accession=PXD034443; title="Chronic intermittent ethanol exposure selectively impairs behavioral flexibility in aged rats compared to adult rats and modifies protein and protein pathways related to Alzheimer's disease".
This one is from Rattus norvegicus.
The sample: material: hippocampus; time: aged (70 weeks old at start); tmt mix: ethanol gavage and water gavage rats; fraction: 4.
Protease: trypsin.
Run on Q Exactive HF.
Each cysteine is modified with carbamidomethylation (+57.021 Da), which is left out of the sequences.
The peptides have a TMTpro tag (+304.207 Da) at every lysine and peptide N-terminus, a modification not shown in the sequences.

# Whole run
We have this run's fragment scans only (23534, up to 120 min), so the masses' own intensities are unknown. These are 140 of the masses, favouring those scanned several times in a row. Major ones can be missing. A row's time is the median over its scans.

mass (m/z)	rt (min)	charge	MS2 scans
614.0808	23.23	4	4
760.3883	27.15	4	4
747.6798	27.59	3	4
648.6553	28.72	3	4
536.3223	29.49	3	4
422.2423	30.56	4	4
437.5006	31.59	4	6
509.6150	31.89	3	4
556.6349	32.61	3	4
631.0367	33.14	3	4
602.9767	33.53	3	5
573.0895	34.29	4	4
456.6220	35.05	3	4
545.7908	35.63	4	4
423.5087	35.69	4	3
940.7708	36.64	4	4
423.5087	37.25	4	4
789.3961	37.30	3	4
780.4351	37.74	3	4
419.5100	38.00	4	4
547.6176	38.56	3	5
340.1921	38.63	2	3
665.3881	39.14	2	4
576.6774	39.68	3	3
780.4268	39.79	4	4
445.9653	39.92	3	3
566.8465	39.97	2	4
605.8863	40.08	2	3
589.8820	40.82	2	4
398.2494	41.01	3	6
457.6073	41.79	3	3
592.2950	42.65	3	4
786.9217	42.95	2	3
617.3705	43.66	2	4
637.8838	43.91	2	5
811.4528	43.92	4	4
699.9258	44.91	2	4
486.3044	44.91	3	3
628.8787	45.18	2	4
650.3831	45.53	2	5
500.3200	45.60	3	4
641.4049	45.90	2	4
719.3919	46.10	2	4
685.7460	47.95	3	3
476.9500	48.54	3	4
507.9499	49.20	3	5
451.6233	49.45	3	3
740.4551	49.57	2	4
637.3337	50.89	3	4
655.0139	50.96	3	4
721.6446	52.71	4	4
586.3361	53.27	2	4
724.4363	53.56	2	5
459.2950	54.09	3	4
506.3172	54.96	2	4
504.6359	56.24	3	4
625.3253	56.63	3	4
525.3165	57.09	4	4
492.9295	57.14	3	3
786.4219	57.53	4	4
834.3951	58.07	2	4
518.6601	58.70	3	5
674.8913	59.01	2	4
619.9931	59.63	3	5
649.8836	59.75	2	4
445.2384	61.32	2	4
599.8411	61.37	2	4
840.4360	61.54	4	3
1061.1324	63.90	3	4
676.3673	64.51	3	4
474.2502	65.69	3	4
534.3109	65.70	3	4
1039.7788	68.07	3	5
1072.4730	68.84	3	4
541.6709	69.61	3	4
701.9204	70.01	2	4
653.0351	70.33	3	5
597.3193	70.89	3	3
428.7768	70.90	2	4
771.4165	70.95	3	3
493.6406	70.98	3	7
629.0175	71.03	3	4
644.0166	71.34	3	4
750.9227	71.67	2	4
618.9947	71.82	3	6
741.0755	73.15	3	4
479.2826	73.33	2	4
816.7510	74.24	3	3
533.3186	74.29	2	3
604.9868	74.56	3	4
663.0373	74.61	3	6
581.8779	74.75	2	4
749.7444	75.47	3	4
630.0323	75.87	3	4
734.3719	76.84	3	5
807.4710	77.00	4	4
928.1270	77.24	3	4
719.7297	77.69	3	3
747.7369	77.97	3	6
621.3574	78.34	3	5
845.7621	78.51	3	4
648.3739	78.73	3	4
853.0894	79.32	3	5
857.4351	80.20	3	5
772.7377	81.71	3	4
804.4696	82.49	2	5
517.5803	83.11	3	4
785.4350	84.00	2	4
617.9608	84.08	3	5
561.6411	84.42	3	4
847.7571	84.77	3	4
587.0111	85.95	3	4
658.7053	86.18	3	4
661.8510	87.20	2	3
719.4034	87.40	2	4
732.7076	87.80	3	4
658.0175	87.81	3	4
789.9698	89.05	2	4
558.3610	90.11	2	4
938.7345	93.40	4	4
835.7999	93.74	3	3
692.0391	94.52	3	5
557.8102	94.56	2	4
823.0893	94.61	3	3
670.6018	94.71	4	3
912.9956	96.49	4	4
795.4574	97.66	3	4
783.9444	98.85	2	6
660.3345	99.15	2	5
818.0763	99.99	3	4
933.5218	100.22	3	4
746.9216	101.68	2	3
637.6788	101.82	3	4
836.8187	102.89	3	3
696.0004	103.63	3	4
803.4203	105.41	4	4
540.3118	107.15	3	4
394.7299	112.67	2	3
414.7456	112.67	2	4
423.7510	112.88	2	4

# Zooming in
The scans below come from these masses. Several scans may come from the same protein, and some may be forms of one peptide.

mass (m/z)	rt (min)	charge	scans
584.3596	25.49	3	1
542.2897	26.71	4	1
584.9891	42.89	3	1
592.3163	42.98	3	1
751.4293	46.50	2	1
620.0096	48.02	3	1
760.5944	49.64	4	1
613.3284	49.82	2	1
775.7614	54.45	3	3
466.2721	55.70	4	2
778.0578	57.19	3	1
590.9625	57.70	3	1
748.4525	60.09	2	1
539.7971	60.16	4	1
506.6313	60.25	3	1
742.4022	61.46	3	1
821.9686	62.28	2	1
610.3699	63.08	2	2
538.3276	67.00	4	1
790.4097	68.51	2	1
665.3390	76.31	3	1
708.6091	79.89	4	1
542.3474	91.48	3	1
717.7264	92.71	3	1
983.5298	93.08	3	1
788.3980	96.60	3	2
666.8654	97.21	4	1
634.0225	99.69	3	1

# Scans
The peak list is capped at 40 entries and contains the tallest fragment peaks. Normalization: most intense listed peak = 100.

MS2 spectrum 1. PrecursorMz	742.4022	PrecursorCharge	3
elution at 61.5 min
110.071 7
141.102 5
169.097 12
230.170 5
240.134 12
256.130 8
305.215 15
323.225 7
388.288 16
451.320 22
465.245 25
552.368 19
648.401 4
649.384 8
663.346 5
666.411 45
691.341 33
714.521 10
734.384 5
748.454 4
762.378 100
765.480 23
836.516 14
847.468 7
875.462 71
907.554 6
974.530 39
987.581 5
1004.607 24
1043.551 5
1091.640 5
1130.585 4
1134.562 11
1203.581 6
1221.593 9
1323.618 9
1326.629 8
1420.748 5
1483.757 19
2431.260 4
Labelled peaks: 451.320 = y(1), 552.368 = y(2), 666.411 = y(3), 765.480 = y(4), 836.516 = y(5), 907.554 = y(6), 1004.607 = y(7), 1091.640 = y(8), 465.245 = b(1), 691.341 = b(3), 762.378 = b(4), 875.462 = b(5), 974.530 = b(6), 1134.562 = b(7), 1221.593 = b(8), 648.401 = y(3)-H2O, 649.384 = y(3)-NH3, 748.454 = y(4)-NH3, 987.581 = y(7)-NH3, 1203.581 = b(8)-H2O, 663.346 = a(3), 734.384 = a(4), 847.468 = a(5), 141.102 = internal-PA-CO, 169.097 = internal-PA, 240.134 = internal-PAA, 256.130 = internal-SPA, 305.215 = tag ion
Interpretation: CPEAIVCSPAAVNTK [0.99]

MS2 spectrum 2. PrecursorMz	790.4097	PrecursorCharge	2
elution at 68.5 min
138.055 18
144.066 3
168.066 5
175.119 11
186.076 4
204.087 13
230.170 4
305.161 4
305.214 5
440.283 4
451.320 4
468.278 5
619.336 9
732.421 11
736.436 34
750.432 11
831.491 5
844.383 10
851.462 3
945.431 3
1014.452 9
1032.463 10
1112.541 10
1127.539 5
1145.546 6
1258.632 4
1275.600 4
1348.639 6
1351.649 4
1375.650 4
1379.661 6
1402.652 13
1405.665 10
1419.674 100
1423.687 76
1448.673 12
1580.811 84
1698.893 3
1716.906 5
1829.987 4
Labelled peaks: 175.119 = y(1), 736.436 = y(6), 851.462 = y(7), 1112.541 = y(9), 468.278 = b(1), 844.383 = b(4), 945.431 = b(5), 1032.463 = b(6), 1145.546 = b(7), 1258.632 = b(8), 305.161 = y(2)-NH3, 1014.452 = b(6)-H2O, 1127.539 = b(7)-H2O, 440.283 = a(1), 305.214 = tag ion
Interpretation: YCTDTSIIFR [0.99]

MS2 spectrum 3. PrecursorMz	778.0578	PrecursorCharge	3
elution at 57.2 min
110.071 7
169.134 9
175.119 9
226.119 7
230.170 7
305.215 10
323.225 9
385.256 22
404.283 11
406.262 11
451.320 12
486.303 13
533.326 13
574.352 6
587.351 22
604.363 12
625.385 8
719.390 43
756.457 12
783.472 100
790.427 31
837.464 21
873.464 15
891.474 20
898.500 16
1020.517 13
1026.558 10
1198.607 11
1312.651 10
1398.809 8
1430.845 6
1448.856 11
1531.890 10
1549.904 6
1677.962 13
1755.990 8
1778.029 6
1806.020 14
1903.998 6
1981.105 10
Labelled peaks: 175.119 = y(1), 385.256 = y(3), 486.303 = y(4), 587.351 = y(5), 783.472 = y(7), 898.500 = y(8), 1026.558 = y(9), 1198.607 = y(11), 1312.651 = y(12), 404.283 = b(1), 533.326 = b(2), 604.363 = b(3), 719.390 = b(4), 790.427 = b(5), 891.474 = b(6), 1020.517 = b(7), 873.464 = b(6)-H2O, 305.215 = tag ion
Interpretation: VEADATENGDQDPVTTPLR [0.99]

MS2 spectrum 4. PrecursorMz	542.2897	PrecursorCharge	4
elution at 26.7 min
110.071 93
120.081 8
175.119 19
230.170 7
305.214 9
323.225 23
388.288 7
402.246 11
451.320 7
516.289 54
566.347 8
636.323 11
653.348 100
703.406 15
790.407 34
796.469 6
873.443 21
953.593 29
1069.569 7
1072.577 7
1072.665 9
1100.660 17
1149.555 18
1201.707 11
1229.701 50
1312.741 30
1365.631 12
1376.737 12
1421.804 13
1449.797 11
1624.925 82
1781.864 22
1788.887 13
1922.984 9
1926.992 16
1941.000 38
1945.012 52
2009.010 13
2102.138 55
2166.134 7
Labelled peaks: 175.119 = y(1), 402.246 = y(3), 516.289 = y(4), 653.348 = y(5), 790.407 = y(6), 953.593 = b(3), 1100.660 = b(4), 1229.701 = b(5), 1376.737 = b(6), 636.323 = y(5)-NH3, 873.443 = y(7)-CH4SO, 1149.555 = y(9)-CH4SO, 1365.631 = y(11)-CH4SO, 1312.741 = b(6)-CH4SO, 1449.797 = b(7)-CH4SO, 1072.665 = a(4), 1201.707 = a(5), 2166.134 = prec, 110.071 = H immonium, 120.081 = F immonium, 305.214 = tag ion
Interpretation: KTDFEM[+15.9949]HHNINR [0.99]

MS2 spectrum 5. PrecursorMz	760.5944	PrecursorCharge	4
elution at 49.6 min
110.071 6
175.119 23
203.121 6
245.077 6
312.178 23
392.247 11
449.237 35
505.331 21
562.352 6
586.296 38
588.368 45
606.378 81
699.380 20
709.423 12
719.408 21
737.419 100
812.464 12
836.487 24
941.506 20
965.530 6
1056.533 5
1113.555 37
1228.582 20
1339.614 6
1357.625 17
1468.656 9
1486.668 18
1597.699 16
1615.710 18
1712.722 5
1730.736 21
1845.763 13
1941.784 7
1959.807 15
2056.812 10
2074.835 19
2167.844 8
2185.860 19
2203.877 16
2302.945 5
Labelled peaks: 175.119 = y(1), 312.178 = y(2), 449.237 = y(3), 586.296 = y(4), 699.380 = y(5), 812.464 = y(6), 941.506 = y(7), 1056.533 = y(8), 1113.555 = y(9), 1228.582 = y(10), 1357.625 = y(11), 1486.668 = y(12), 1615.710 = y(13), 1730.736 = y(14), 1845.763 = y(15), 1959.807 = y(16), 2074.835 = y(17), 2203.877 = y(18), 2302.945 = y(19), 392.247 = b(1), 505.331 = b(2), 606.378 = b(3), 737.419 = b(4), 836.487 = b(5), 965.530 = b(6), 1339.614 = y(11)-H2O, 1468.656 = y(12)-H2O, 1597.699 = y(13)-H2O, 1712.722 = y(14)-H2O, 1941.784 = y(16)-H2O, 2056.812 = y(17)-H2O, 2185.860 = y(18)-H2O, 588.368 = b(3)-H2O, 719.408 = b(4)-H2O, 709.423 = a(4), 245.077 = internal-ED, 110.071 = H immonium
Interpretation: SLTMVEDNDDEEEDGDELLHHHR [0.99]

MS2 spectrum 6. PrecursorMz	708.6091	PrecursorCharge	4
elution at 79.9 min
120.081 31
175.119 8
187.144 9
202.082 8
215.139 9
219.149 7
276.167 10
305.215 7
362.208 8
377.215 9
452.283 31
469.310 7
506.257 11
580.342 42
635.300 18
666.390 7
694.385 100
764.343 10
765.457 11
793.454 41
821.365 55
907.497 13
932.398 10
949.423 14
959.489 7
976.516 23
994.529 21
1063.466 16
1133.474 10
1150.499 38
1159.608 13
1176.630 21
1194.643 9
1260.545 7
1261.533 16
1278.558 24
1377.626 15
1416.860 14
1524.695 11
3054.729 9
Labelled peaks: 175.119 = y(1), 276.167 = y(2), 377.215 = y(3), 506.257 = y(4), 635.300 = y(5), 764.343 = y(6), 821.365 = y(7), 949.423 = y(8), 1063.466 = y(9), 1150.499 = y(10), 1278.558 = y(11), 1377.626 = y(12), 1524.695 = y(13), 452.283 = b(1), 580.342 = b(2), 694.385 = b(3), 793.454 = b(4), 907.497 = b(5), 994.529 = b(6), 1194.643 = b(8), 932.398 = y(8)-NH3, 1133.474 = y(10)-NH3, 1260.545 = y(11)-H2O, 1261.533 = y(11)-NH3, 976.516 = b(6)-H2O, 1176.630 = b(8)-H2O, 666.390 = a(3), 765.457 = a(4), 187.144 = internal-TL-CO, 202.082 = internal-NS, 215.139 = internal-TL, 362.208 = internal-TLF, 120.081 = F immonium, 305.215 = tag ion
Interpretation: FQNVNSVTLFVQSNQGEEETTR [0.99]

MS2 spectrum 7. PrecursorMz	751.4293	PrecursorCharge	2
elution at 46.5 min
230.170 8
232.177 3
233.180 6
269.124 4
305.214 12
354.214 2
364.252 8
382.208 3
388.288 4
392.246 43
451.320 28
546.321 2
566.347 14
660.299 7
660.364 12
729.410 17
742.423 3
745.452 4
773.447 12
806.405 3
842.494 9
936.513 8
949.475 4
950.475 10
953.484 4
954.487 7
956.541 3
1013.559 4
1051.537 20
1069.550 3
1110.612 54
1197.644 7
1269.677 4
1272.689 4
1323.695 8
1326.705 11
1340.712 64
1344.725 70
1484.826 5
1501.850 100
Labelled peaks: 451.320 = y(1), 566.347 = y(2), 729.410 = y(3), 842.494 = y(4), 956.541 = y(5), 1013.559 = y(6), 1110.612 = y(7), 392.246 = b(1), 546.321 = b(3), 660.364 = b(4), 773.447 = b(5), 936.513 = b(6), 1051.537 = b(7), 364.252 = a(1), 745.452 = a(5), 742.423 = prec-H2O 2+, 1501.850 = prec, 269.124 = internal-PGN, 382.208 = internal-PGNL, 660.299 = internal-PGNLYD, 305.214 = tag ion
Interpretation: SPGNLYDK [0.99]

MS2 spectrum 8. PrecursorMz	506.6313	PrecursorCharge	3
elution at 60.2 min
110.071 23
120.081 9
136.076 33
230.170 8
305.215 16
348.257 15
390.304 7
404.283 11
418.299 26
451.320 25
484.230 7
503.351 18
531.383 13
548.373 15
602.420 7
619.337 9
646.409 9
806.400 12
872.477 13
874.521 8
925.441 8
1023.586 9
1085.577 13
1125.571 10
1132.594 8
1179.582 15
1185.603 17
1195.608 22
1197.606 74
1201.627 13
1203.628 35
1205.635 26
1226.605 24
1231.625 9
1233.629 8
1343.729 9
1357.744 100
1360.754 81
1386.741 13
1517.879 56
Labelled peaks: 451.320 = y(1), 872.477 = y(5), 418.299 = b(1), 646.409 = b(3), 390.304 = a(1), 1517.879 = prec, 305.215 = tag ion
Interpretation: LVEIDNGK plus a sodium ion in place of a proton (+21.982 Da), site not determined [0.35]

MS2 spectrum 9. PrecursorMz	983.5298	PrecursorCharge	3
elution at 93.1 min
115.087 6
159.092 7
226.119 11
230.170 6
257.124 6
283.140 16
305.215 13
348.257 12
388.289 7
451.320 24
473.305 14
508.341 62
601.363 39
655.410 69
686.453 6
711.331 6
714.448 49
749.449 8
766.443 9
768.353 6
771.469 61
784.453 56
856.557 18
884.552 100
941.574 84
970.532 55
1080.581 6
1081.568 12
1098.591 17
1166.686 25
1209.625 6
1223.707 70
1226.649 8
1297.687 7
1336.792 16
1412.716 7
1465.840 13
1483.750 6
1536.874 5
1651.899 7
Labelled peaks: 451.320 = y(1), 508.341 = y(2), 655.410 = y(3), 784.453 = y(4), 970.532 = y(5), 1098.591 = y(6), 1226.649 = y(7), 1297.687 = y(8), 1412.716 = y(9), 1483.750 = y(10), 473.305 = b(2), 601.363 = b(3), 714.448 = b(4), 771.469 = b(5), 884.552 = b(6), 941.574 = b(7), 1166.686 = b(9), 1223.707 = b(10), 1336.792 = b(11), 1465.840 = b(12), 1536.874 = b(13), 1651.899 = b(14), 766.443 = y(4)-H2O, 1080.581 = y(6)-H2O, 1081.568 = y(6)-NH3, 1209.625 = y(7)-NH3, 686.453 = a(4), 856.557 = a(6), 226.119 = internal-PQ, 257.124 = internal-QQ, 283.140 = internal-GPQ, 159.092 = W immonium, 305.215 = tag ion
Interpretation: PAQLGLGPQGLEADAQQWEFGK [0.99]

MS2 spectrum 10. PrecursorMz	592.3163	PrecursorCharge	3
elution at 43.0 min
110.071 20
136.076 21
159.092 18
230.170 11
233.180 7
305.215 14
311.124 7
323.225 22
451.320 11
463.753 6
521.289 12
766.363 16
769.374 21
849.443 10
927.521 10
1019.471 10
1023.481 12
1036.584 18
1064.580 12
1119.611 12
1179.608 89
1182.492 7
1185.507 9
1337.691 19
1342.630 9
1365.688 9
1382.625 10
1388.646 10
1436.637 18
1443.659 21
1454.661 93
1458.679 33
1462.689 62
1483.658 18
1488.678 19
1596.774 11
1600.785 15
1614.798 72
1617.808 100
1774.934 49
Labelled peaks: none
Interpretation: no reliable match

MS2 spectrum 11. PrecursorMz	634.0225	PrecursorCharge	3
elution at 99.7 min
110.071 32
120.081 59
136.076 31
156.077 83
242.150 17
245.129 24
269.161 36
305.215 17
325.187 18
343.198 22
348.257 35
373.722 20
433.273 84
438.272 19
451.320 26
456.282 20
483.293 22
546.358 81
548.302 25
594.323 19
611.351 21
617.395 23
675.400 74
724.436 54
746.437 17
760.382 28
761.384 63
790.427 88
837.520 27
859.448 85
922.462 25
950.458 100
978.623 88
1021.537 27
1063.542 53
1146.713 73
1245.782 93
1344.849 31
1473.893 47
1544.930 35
Labelled peaks: 156.077 = y(1), 269.161 = y(2), 483.293 = y(4), 242.150 = y(4) 2+, 611.351 = y(5), 724.436 = y(6), 837.520 = y(7), 433.273 = b(1), 546.358 = b(2), 675.400 = b(3), 790.427 = b(4), 950.458 = b(5), 1063.542 = b(6), 594.323 = y(5)-NH3, 922.462 = a(5), 325.187 = internal-LQT-H2O, 343.198 = internal-LQT, 456.282 = internal-ILQT, 110.071 = H immonium, 305.215 = tag ion
Interpretation: QLEDCLILQTLLH [0.99]

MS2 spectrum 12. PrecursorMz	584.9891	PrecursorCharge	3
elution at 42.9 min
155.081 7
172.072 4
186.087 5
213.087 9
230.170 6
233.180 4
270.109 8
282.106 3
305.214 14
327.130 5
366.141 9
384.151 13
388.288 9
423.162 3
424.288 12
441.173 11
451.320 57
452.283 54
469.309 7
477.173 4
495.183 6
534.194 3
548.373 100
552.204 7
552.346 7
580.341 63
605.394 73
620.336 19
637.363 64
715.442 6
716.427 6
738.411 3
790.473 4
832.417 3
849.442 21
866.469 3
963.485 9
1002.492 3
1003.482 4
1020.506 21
Labelled peaks: 451.320 = y(1), 548.373 = y(2), 605.394 = y(3), 790.473 = y(5), 452.283 = b(1), 580.341 = b(2), 637.363 = b(3), 849.442 = b(5), 963.485 = b(6), 1020.506 = b(7), 715.442 = y(4)-H2O, 716.427 = y(4)-NH3, 620.336 = b(3)-NH3, 832.417 = b(5)-NH3, 1002.492 = b(7)-H2O, 1003.482 = b(7)-NH3, 424.288 = a(1), 552.346 = a(2), 155.081 = internal-GP, 172.072 = internal-NG, 186.087 = internal-QG, 213.087 = internal-PD, 270.109 = internal-GPD, 327.130 = internal-PDN, 384.151 = internal-GPDN, 305.214 = tag ion
Interpretation: FQGPDNGQGPK [0.99]

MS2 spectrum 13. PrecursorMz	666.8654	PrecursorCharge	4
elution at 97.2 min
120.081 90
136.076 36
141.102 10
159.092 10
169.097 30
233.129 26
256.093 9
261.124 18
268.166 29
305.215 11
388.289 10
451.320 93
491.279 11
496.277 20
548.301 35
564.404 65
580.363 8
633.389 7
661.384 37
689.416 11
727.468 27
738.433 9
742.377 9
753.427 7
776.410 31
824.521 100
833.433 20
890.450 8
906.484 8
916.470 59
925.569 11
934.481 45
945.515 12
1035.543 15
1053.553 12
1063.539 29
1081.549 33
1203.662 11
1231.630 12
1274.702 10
Labelled peaks: 451.320 = y(1), 564.404 = y(2), 727.468 = y(3), 824.521 = y(4), 925.569 = y(5), 1203.662 = y(7), 491.279 = b(2), 548.301 = b(3), 661.384 = b(4), 776.410 = b(5), 833.433 = b(6), 934.481 = b(7), 1081.549 = b(8), 916.470 = b(7)-H2O, 1063.539 = b(8)-H2O, 1231.630 = b(10)-H2O, 633.389 = a(4), 906.484 = a(7), 1053.553 = a(8), 141.102 = internal-PA-CO, 169.097 = internal-PA, 233.129 = internal-PY-CO, 261.124 = internal-PY, 268.166 = internal-PAV, 496.277 = internal-PAVID, 120.081 = F immonium, 136.076 = Y immonium, 305.215 = tag ion
Interpretation: GEGLDGTFPAVIDYTPYLK [0.99]

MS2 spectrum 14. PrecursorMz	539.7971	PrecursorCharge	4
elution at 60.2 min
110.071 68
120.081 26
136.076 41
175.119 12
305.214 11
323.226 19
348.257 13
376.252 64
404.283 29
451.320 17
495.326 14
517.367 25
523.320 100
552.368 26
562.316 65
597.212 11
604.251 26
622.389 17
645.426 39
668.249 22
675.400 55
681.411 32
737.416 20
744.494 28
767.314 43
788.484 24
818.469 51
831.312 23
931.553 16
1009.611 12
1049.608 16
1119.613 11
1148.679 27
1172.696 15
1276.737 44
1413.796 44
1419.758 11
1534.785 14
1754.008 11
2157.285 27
Labelled peaks: 451.320 = y(1), 552.368 = y(2), 681.411 = y(3), 818.469 = y(4), 931.553 = y(5), 1172.696 = y(7), 1419.758 = y(9), 1534.785 = y(10), 376.252 = b(1), 523.320 = b(2), 622.389 = b(3), 737.416 = b(4), 348.257 = a(1), 495.326 = a(2), 110.071 = H immonium, 120.081 = F immonium, 305.214 = tag ion
Interpretation: AFVDSCLQLHETK [0.99]

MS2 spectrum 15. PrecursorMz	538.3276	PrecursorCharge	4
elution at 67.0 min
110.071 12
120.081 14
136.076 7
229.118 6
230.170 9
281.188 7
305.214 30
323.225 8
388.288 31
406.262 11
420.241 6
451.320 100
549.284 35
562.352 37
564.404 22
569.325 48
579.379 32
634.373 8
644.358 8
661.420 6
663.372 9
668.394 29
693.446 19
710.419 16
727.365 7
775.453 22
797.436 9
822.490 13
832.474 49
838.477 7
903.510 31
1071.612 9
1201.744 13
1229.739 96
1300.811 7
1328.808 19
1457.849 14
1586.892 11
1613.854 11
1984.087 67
Labelled peaks: 451.320 = y(1), 564.404 = y(2), 693.446 = y(3), 822.490 = y(4), 406.262 = b(1), 569.325 = b(2), 668.394 = b(3), 797.436 = b(4), 1229.739 = b(5), 1328.808 = b(6), 1457.849 = b(7), 1586.892 = b(8), 1201.744 = a(5), 1300.811 = a(6), 229.118 = internal-VE, 562.352 = internal-EK, 661.420 = internal-VEK, 136.076 = Y immonium, 305.214 = tag ion
Interpretation: TYVEKVEELK [0.99]

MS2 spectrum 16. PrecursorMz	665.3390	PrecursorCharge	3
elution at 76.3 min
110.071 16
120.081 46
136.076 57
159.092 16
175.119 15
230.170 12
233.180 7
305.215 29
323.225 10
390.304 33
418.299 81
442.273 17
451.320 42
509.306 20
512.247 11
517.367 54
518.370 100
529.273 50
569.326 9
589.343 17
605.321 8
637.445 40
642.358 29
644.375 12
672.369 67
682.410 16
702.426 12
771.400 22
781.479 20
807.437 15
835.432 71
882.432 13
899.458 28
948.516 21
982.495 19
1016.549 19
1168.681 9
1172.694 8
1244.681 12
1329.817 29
Labelled peaks: 175.119 = y(1), 529.273 = y(4), 642.358 = y(5), 771.400 = y(6), 899.458 = y(7), 509.306 = b(2), 672.369 = b(3), 835.432 = b(4), 948.516 = b(5), 512.247 = y(4)-NH3, 882.432 = y(7)-NH3, 982.495 = y(8)-CH4SO, 644.375 = a(3), 807.437 = a(4), 120.081 = F immonium, 136.076 = Y immonium, 305.215 = tag ion
Interpretation: GFYYLM[+15.9949]QELPQER [0.99]

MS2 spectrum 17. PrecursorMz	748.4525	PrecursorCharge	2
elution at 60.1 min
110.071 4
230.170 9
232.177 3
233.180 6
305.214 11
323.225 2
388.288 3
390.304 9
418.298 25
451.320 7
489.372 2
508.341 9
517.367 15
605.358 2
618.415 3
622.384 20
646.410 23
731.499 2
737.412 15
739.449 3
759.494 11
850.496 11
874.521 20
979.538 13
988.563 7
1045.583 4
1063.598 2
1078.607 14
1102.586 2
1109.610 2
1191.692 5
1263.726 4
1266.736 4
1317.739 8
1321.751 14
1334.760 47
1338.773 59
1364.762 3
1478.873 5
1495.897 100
Labelled peaks: 451.320 = y(1), 508.341 = y(2), 622.384 = y(3), 737.412 = y(4), 850.496 = y(5), 979.538 = y(6), 1078.607 = y(7), 418.298 = b(1), 517.367 = b(2), 646.410 = b(3), 759.494 = b(4), 874.521 = b(5), 988.563 = b(6), 1045.583 = b(7), 605.358 = y(3)-NH3, 390.304 = a(1), 489.372 = a(2), 618.415 = a(3), 731.499 = a(4), 739.449 = prec-H2O 2+, 1495.897 = prec, 305.214 = tag ion
Interpretation: LVEIDNGK [0.99]

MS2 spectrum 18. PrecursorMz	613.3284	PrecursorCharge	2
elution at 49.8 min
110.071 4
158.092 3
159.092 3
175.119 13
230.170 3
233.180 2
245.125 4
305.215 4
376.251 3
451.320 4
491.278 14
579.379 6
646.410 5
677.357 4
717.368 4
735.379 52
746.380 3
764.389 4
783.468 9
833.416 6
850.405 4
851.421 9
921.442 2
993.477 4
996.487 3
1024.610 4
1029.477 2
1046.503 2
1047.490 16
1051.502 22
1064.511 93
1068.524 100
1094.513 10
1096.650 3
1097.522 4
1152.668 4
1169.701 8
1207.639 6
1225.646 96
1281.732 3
Labelled peaks: 175.119 = y(1), 735.379 = y(6), 850.405 = y(7), 376.251 = b(1), 491.278 = b(2), 677.357 = b(3), 764.389 = b(4), 851.421 = b(5), 158.092 = y(1)-NH3, 245.125 = y(2)-NH3, 717.368 = y(6)-H2O, 746.380 = b(4)-H2O, 833.416 = b(5)-H2O, 1225.646 = prec, 159.092 = W immonium, 305.215 = tag ion
Interpretation: ADWSSLSR [0.99]

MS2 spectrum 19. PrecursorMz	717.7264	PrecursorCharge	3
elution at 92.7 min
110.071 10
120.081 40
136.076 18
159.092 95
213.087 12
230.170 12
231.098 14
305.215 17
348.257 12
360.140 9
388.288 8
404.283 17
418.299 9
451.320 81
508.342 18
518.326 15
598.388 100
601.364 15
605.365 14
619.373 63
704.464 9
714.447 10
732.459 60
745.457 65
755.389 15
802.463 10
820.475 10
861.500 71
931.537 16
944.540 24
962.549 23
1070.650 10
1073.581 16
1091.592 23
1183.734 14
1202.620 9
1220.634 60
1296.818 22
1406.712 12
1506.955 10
Labelled peaks: 451.320 = y(1), 598.388 = y(2), 745.457 = y(3), 931.537 = y(4), 404.283 = b(1), 518.326 = b(2), 619.373 = b(3), 732.459 = b(4), 861.500 = b(5), 962.549 = b(6), 1091.592 = b(7), 1220.634 = b(8), 1406.712 = b(9), 601.364 = b(3)-H2O, 714.447 = b(4)-H2O, 944.540 = b(6)-H2O, 1073.581 = b(7)-H2O, 1202.620 = b(8)-H2O, 704.464 = a(4), 213.087 = internal-ET-H2O, 231.098 = internal-ET, 360.140 = internal-ETE, 120.081 = F immonium, 159.092 = W immonium, 305.215 = tag ion
Interpretation: VNTLETEEWFFK [0.99]

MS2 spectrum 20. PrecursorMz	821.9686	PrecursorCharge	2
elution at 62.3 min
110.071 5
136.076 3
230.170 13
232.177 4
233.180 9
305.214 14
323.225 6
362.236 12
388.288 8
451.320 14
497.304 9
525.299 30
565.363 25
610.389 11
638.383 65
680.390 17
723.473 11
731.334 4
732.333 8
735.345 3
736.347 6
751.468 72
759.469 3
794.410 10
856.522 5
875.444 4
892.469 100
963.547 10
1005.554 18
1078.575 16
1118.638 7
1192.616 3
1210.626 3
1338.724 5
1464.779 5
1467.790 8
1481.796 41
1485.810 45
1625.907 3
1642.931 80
Labelled peaks: 451.320 = y(1), 565.363 = y(2), 680.390 = y(3), 892.469 = y(5), 1005.554 = y(6), 1118.638 = y(7), 362.236 = b(1), 525.299 = b(2), 638.383 = b(3), 751.468 = b(4), 963.547 = b(6), 1078.575 = b(7), 1192.616 = b(8), 875.444 = y(5)-NH3, 497.304 = a(2), 610.389 = a(3), 723.473 = a(4), 1642.931 = prec, 136.076 = Y immonium, 305.214 = tag ion
Interpretation: GYLLPDDNK [0.99]

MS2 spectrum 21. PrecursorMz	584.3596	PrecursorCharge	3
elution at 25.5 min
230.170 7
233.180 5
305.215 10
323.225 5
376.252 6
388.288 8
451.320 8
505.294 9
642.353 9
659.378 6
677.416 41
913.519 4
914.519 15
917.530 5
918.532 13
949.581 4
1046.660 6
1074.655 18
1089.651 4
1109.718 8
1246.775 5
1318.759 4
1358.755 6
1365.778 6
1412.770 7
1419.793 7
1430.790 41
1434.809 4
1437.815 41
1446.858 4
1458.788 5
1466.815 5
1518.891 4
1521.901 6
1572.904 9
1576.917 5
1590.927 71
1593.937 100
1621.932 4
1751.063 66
Labelled peaks: 451.320 = y(1), 677.416 = y(3), 1109.718 = y(4), 1246.775 = y(5), 376.252 = b(1), 505.294 = b(2), 642.353 = b(3), 1074.655 = b(4), 1046.660 = a(4), 1751.063 = prec, 305.215 = tag ion
Interpretation: AEHKPEK [0.99]

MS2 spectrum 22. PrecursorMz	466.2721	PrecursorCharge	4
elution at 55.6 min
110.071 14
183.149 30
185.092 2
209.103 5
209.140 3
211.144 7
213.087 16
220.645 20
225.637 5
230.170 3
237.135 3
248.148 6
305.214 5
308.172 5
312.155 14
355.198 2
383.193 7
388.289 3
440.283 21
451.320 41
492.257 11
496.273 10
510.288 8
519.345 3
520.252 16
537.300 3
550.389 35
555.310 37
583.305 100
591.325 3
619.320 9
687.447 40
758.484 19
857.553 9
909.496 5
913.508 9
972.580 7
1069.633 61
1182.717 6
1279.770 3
Labelled peaks: 451.320 = y(1), 550.389 = y(2), 687.447 = y(3), 758.484 = y(4), 857.553 = y(5), 972.580 = y(6), 1069.633 = y(7), 1182.717 = y(8), 1279.770 = y(9), 583.305 = b(2), 555.310 = a(2), 183.149 = internal-PL-CO, 185.092 = internal-PD-CO, 209.103 = internal-AH, 209.140 = internal-HV-CO, 211.144 = internal-PL, 213.087 = internal-PD, 237.135 = internal-HV, 308.172 = internal-VAH, 312.155 = internal-PDV, 383.193 = internal-PDVA, 520.252 = internal-PDVAH, 619.320 = internal-PDVAHV, 110.071 = H immonium, 305.214 = tag ion
Interpretation: DYPLPDVAHVK [0.99]

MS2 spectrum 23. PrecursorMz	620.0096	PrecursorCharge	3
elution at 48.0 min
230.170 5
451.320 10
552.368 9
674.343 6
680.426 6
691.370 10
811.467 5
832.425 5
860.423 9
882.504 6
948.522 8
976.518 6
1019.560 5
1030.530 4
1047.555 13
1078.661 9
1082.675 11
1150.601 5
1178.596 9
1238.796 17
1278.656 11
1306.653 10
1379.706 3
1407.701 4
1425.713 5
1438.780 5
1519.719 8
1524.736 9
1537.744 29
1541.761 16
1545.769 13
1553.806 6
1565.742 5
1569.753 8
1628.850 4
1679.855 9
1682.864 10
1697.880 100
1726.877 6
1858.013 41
Labelled peaks: 451.320 = y(1), 552.368 = y(2), 680.426 = y(3), 811.467 = y(4), 882.504 = y(5), 1438.780 = y(9), 691.370 = b(3), 976.518 = b(5), 1047.555 = b(6), 1178.596 = b(7), 1306.653 = b(8), 1407.701 = b(9), 674.343 = b(3)-NH3, 860.423 = b(4)-NH3, 1030.530 = b(6)-NH3, 948.522 = a(5), 1019.560 = a(6), 1150.601 = a(7), 1278.656 = a(8), 1379.706 = a(9), 1858.013 = prec
Interpretation: DRDWVAMQTK [0.99]

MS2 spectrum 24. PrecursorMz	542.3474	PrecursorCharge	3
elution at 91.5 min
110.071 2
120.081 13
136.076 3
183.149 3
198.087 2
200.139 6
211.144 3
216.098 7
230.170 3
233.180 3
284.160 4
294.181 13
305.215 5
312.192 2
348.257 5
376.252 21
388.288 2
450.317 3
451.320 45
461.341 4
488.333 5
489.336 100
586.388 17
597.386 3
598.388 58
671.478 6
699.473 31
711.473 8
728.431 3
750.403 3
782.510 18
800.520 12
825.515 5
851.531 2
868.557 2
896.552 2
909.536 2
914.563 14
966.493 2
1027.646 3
Labelled peaks: 451.320 = y(1), 598.388 = y(2), 711.473 = y(3), 825.515 = y(4), 376.252 = b(1), 489.336 = b(2), 586.388 = b(3), 699.473 = b(4), 800.520 = b(5), 914.563 = b(6), 1027.646 = b(7), 909.536 = y(5)-NH3, 782.510 = b(5)-H2O, 896.552 = b(6)-H2O, 348.257 = a(1), 461.341 = a(2), 671.478 = a(4), 183.149 = internal-LP-CO, 198.087 = internal-TN-H2O, 211.144 = internal-LP, 216.098 = internal-TN, 294.181 = internal-PLT-H2O, 312.192 = internal-PLT, 120.081 = F immonium, 305.215 = tag ion
Interpretation: ALPLTNLFK [0.99]

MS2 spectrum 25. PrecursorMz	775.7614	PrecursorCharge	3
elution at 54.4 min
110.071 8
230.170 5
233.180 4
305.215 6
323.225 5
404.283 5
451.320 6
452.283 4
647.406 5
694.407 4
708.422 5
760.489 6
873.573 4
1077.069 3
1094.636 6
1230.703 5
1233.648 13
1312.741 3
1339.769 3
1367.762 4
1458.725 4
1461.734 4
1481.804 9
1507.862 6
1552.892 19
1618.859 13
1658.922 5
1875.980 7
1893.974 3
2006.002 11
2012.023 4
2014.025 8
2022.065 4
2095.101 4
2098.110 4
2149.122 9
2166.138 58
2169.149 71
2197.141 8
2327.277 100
Labelled peaks: 451.320 = y(1), 708.422 = y(3), 452.283 = b(1), 305.215 = tag ion
Interpretation: FSEGVLRPPSQDQEK [0.60]

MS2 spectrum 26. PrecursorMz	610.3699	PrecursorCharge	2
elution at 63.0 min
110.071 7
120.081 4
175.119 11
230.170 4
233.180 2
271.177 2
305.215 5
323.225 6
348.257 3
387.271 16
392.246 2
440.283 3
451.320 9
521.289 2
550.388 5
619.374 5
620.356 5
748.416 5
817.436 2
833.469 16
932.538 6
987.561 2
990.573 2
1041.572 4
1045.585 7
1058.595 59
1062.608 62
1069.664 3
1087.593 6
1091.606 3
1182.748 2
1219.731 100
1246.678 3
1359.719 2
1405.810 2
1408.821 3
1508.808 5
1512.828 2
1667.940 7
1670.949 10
Labelled peaks: 175.119 = y(1), 387.271 = y(3), 392.246 = b(1), 619.374 = b(3), 833.469 = b(5), 932.538 = b(6), 271.177 = y(2)-NH3, 1219.731 = prec, 305.215 = tag ion
Interpretation: SLNVDVLR [0.90]

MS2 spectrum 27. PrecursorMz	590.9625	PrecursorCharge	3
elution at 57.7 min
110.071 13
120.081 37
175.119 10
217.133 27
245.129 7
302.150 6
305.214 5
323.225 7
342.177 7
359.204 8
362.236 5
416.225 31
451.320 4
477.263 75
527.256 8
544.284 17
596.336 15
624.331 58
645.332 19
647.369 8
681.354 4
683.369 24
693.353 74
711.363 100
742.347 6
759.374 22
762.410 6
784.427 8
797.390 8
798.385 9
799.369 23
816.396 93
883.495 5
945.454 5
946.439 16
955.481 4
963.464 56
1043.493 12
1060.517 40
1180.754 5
Labelled peaks: 175.119 = y(1), 359.204 = y(3), 416.225 = y(4), 544.284 = y(5), 645.332 = y(6), 759.374 = y(7), 816.396 = y(8), 963.464 = y(9), 1060.517 = y(10), 362.236 = b(1), 477.263 = b(2), 624.331 = b(3), 711.363 = b(4), 955.481 = b(6), 342.177 = y(3)-NH3, 527.256 = y(5)-NH3, 742.347 = y(7)-NH3, 798.385 = y(8)-H2O, 799.369 = y(8)-NH3, 945.454 = y(9)-H2O, 946.439 = y(9)-NH3, 1043.493 = y(10)-NH3, 693.353 = b(4)-H2O, 596.336 = a(3), 683.369 = a(4), 217.133 = internal-PF-CO, 245.129 = internal-PF, 302.150 = internal-PFG, 120.081 = F immonium, 305.214 = tag ion
Interpretation: GDFSPFGNTQGPSR [0.99]

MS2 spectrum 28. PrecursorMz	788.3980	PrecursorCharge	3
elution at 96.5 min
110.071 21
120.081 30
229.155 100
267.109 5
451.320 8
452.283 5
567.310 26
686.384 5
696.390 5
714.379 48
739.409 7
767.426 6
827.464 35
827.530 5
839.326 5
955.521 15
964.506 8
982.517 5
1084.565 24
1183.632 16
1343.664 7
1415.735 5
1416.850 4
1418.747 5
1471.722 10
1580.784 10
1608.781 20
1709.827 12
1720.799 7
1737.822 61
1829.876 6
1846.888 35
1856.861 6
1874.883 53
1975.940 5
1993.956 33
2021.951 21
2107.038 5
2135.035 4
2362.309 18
Labelled peaks: 229.155 = y(2), 452.283 = b(1), 567.310 = b(2), 714.379 = b(3), 827.464 = b(4), 955.521 = b(5), 1084.565 = b(6), 1183.632 = b(7), 1343.664 = b(8), 1471.722 = b(9), 1608.781 = b(10), 1737.822 = b(11), 1874.883 = b(12), 2021.951 = b(13), 2135.035 = b(14), 1720.799 = b(11)-NH3, 1856.861 = b(12)-H2O, 686.384 = a(3), 1580.784 = a(10), 1709.827 = a(11), 1846.888 = a(12), 1993.956 = a(13), 2107.038 = a(14), 267.109 = internal-HE, 110.071 = H immonium, 120.081 = F immonium
Interpretation: FDFLQEVCQHEHFIPL [0.99]

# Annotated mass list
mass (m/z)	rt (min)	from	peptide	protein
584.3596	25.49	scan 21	AEHKPEK	Dock10
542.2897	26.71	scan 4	KTDFEM[+15.9949]HHNINR	Dock10
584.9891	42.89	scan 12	FQGPDNGQGPK	Txnl1
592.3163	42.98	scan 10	unknown	-
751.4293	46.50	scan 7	SPGNLYDK	Stt3b
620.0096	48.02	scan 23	DRDWVAMQTK	Cox4i1
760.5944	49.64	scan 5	SLTMVEDNDDEEEDGDELLHHHR	Lmna
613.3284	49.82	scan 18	ADWSSLSR	Cox4i1
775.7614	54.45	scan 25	FSEGVLRPPSQDQEK (uncertain)	Tnks1bp1, if the peptide is right
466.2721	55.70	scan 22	DYPLPDVAHVK	Cox4i1
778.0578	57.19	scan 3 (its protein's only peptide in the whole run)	VEADATENGDQDPVTTPLR	Bltp3a (rests on one peptide)
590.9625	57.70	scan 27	GDFSPFGNTQGPSR	Rab3gap2
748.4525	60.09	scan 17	LVEIDNGK	Lmna
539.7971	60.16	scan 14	AFVDSCLQLHETK	Acadl
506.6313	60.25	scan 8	LVEIDNGK + a sodium ion in place of a proton (+21.982 Da) (site open) (only a guess)	Lmna, if the peptide is right
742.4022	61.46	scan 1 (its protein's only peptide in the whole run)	CPEAIVCSPAAVNTK	Mterf2 (rests on one peptide)
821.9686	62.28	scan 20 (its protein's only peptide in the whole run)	GYLLPDDNK	Sytl5 (rests on one peptide)
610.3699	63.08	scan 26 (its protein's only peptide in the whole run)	SLNVDVLR	Ptprr (rests on one peptide)
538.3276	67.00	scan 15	TYVEKVEELK	Dbi
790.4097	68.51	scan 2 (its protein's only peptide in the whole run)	YCTDTSIIFR	Pepd (rests on one peptide)
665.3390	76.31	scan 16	GFYYLM[+15.9949]QELPQER	Acadl
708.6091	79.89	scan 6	FQNVNSVTLFVQSNQGEEETTR	Txnl1
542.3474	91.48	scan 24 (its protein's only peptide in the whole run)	ALPLTNLFK	Cse1l (rests on one peptide)
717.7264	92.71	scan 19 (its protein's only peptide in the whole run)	VNTLETEEWFFK	Lyn (rests on one peptide)
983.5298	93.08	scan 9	PAQLGLGPQGLEADAQQWEFGK	Tnks1bp1
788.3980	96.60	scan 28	FDFLQEVCQHEHFIPL	Dock10
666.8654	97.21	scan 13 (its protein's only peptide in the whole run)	GEGLDGTFPAVIDYTPYLK	Rundc3b (rests on one peptide)
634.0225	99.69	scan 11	QLEDCLILQTLLH	Rab3gap2

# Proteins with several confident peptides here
- Scans 4, 21 and 28: 3 peptides of Dedicator of cytokinesis 10 (Dock10, A0ABK0KZN9). These scans cover residues 153-159, 1109-1124 and 1980-1991 of its 2209 residues.
- Scans 5 and 17: 2 peptides of Prelamin-A/C (Lmna, P48679). These scans cover residues 226-233 and 546-568 of its 665 residues. Scan 8 may belong here too.
- Scans 6 and 12: 2 peptides of Thioredoxin-like protein 1 (Txnl1, Q920J4). These scans cover residues 182-192 and 238-259 of its 289 residues.
- Scans 11 and 27: 2 peptides of Rab3 GTPase-activating protein non-catalytic subunit (Rab3gap2, Q5U1Z0). These scans cover residues 445-458 and 890-902 of its 1386 residues.
- Scans 14 and 16: 2 peptides of Long-chain specific acyl-CoA dehydrogenase, mitochondrial (Acadl, P15650). These scans cover residues 280-292 and 346-358 of its 430 residues.
- Scans 18, 22 and 23: 3 peptides of Cytochrome c oxidase subunit 4 isoform 1, mitochondrial (Cox4i1, P10888). These scans cover residues 43-53, 68-75 and 134-143 of its 169 residues.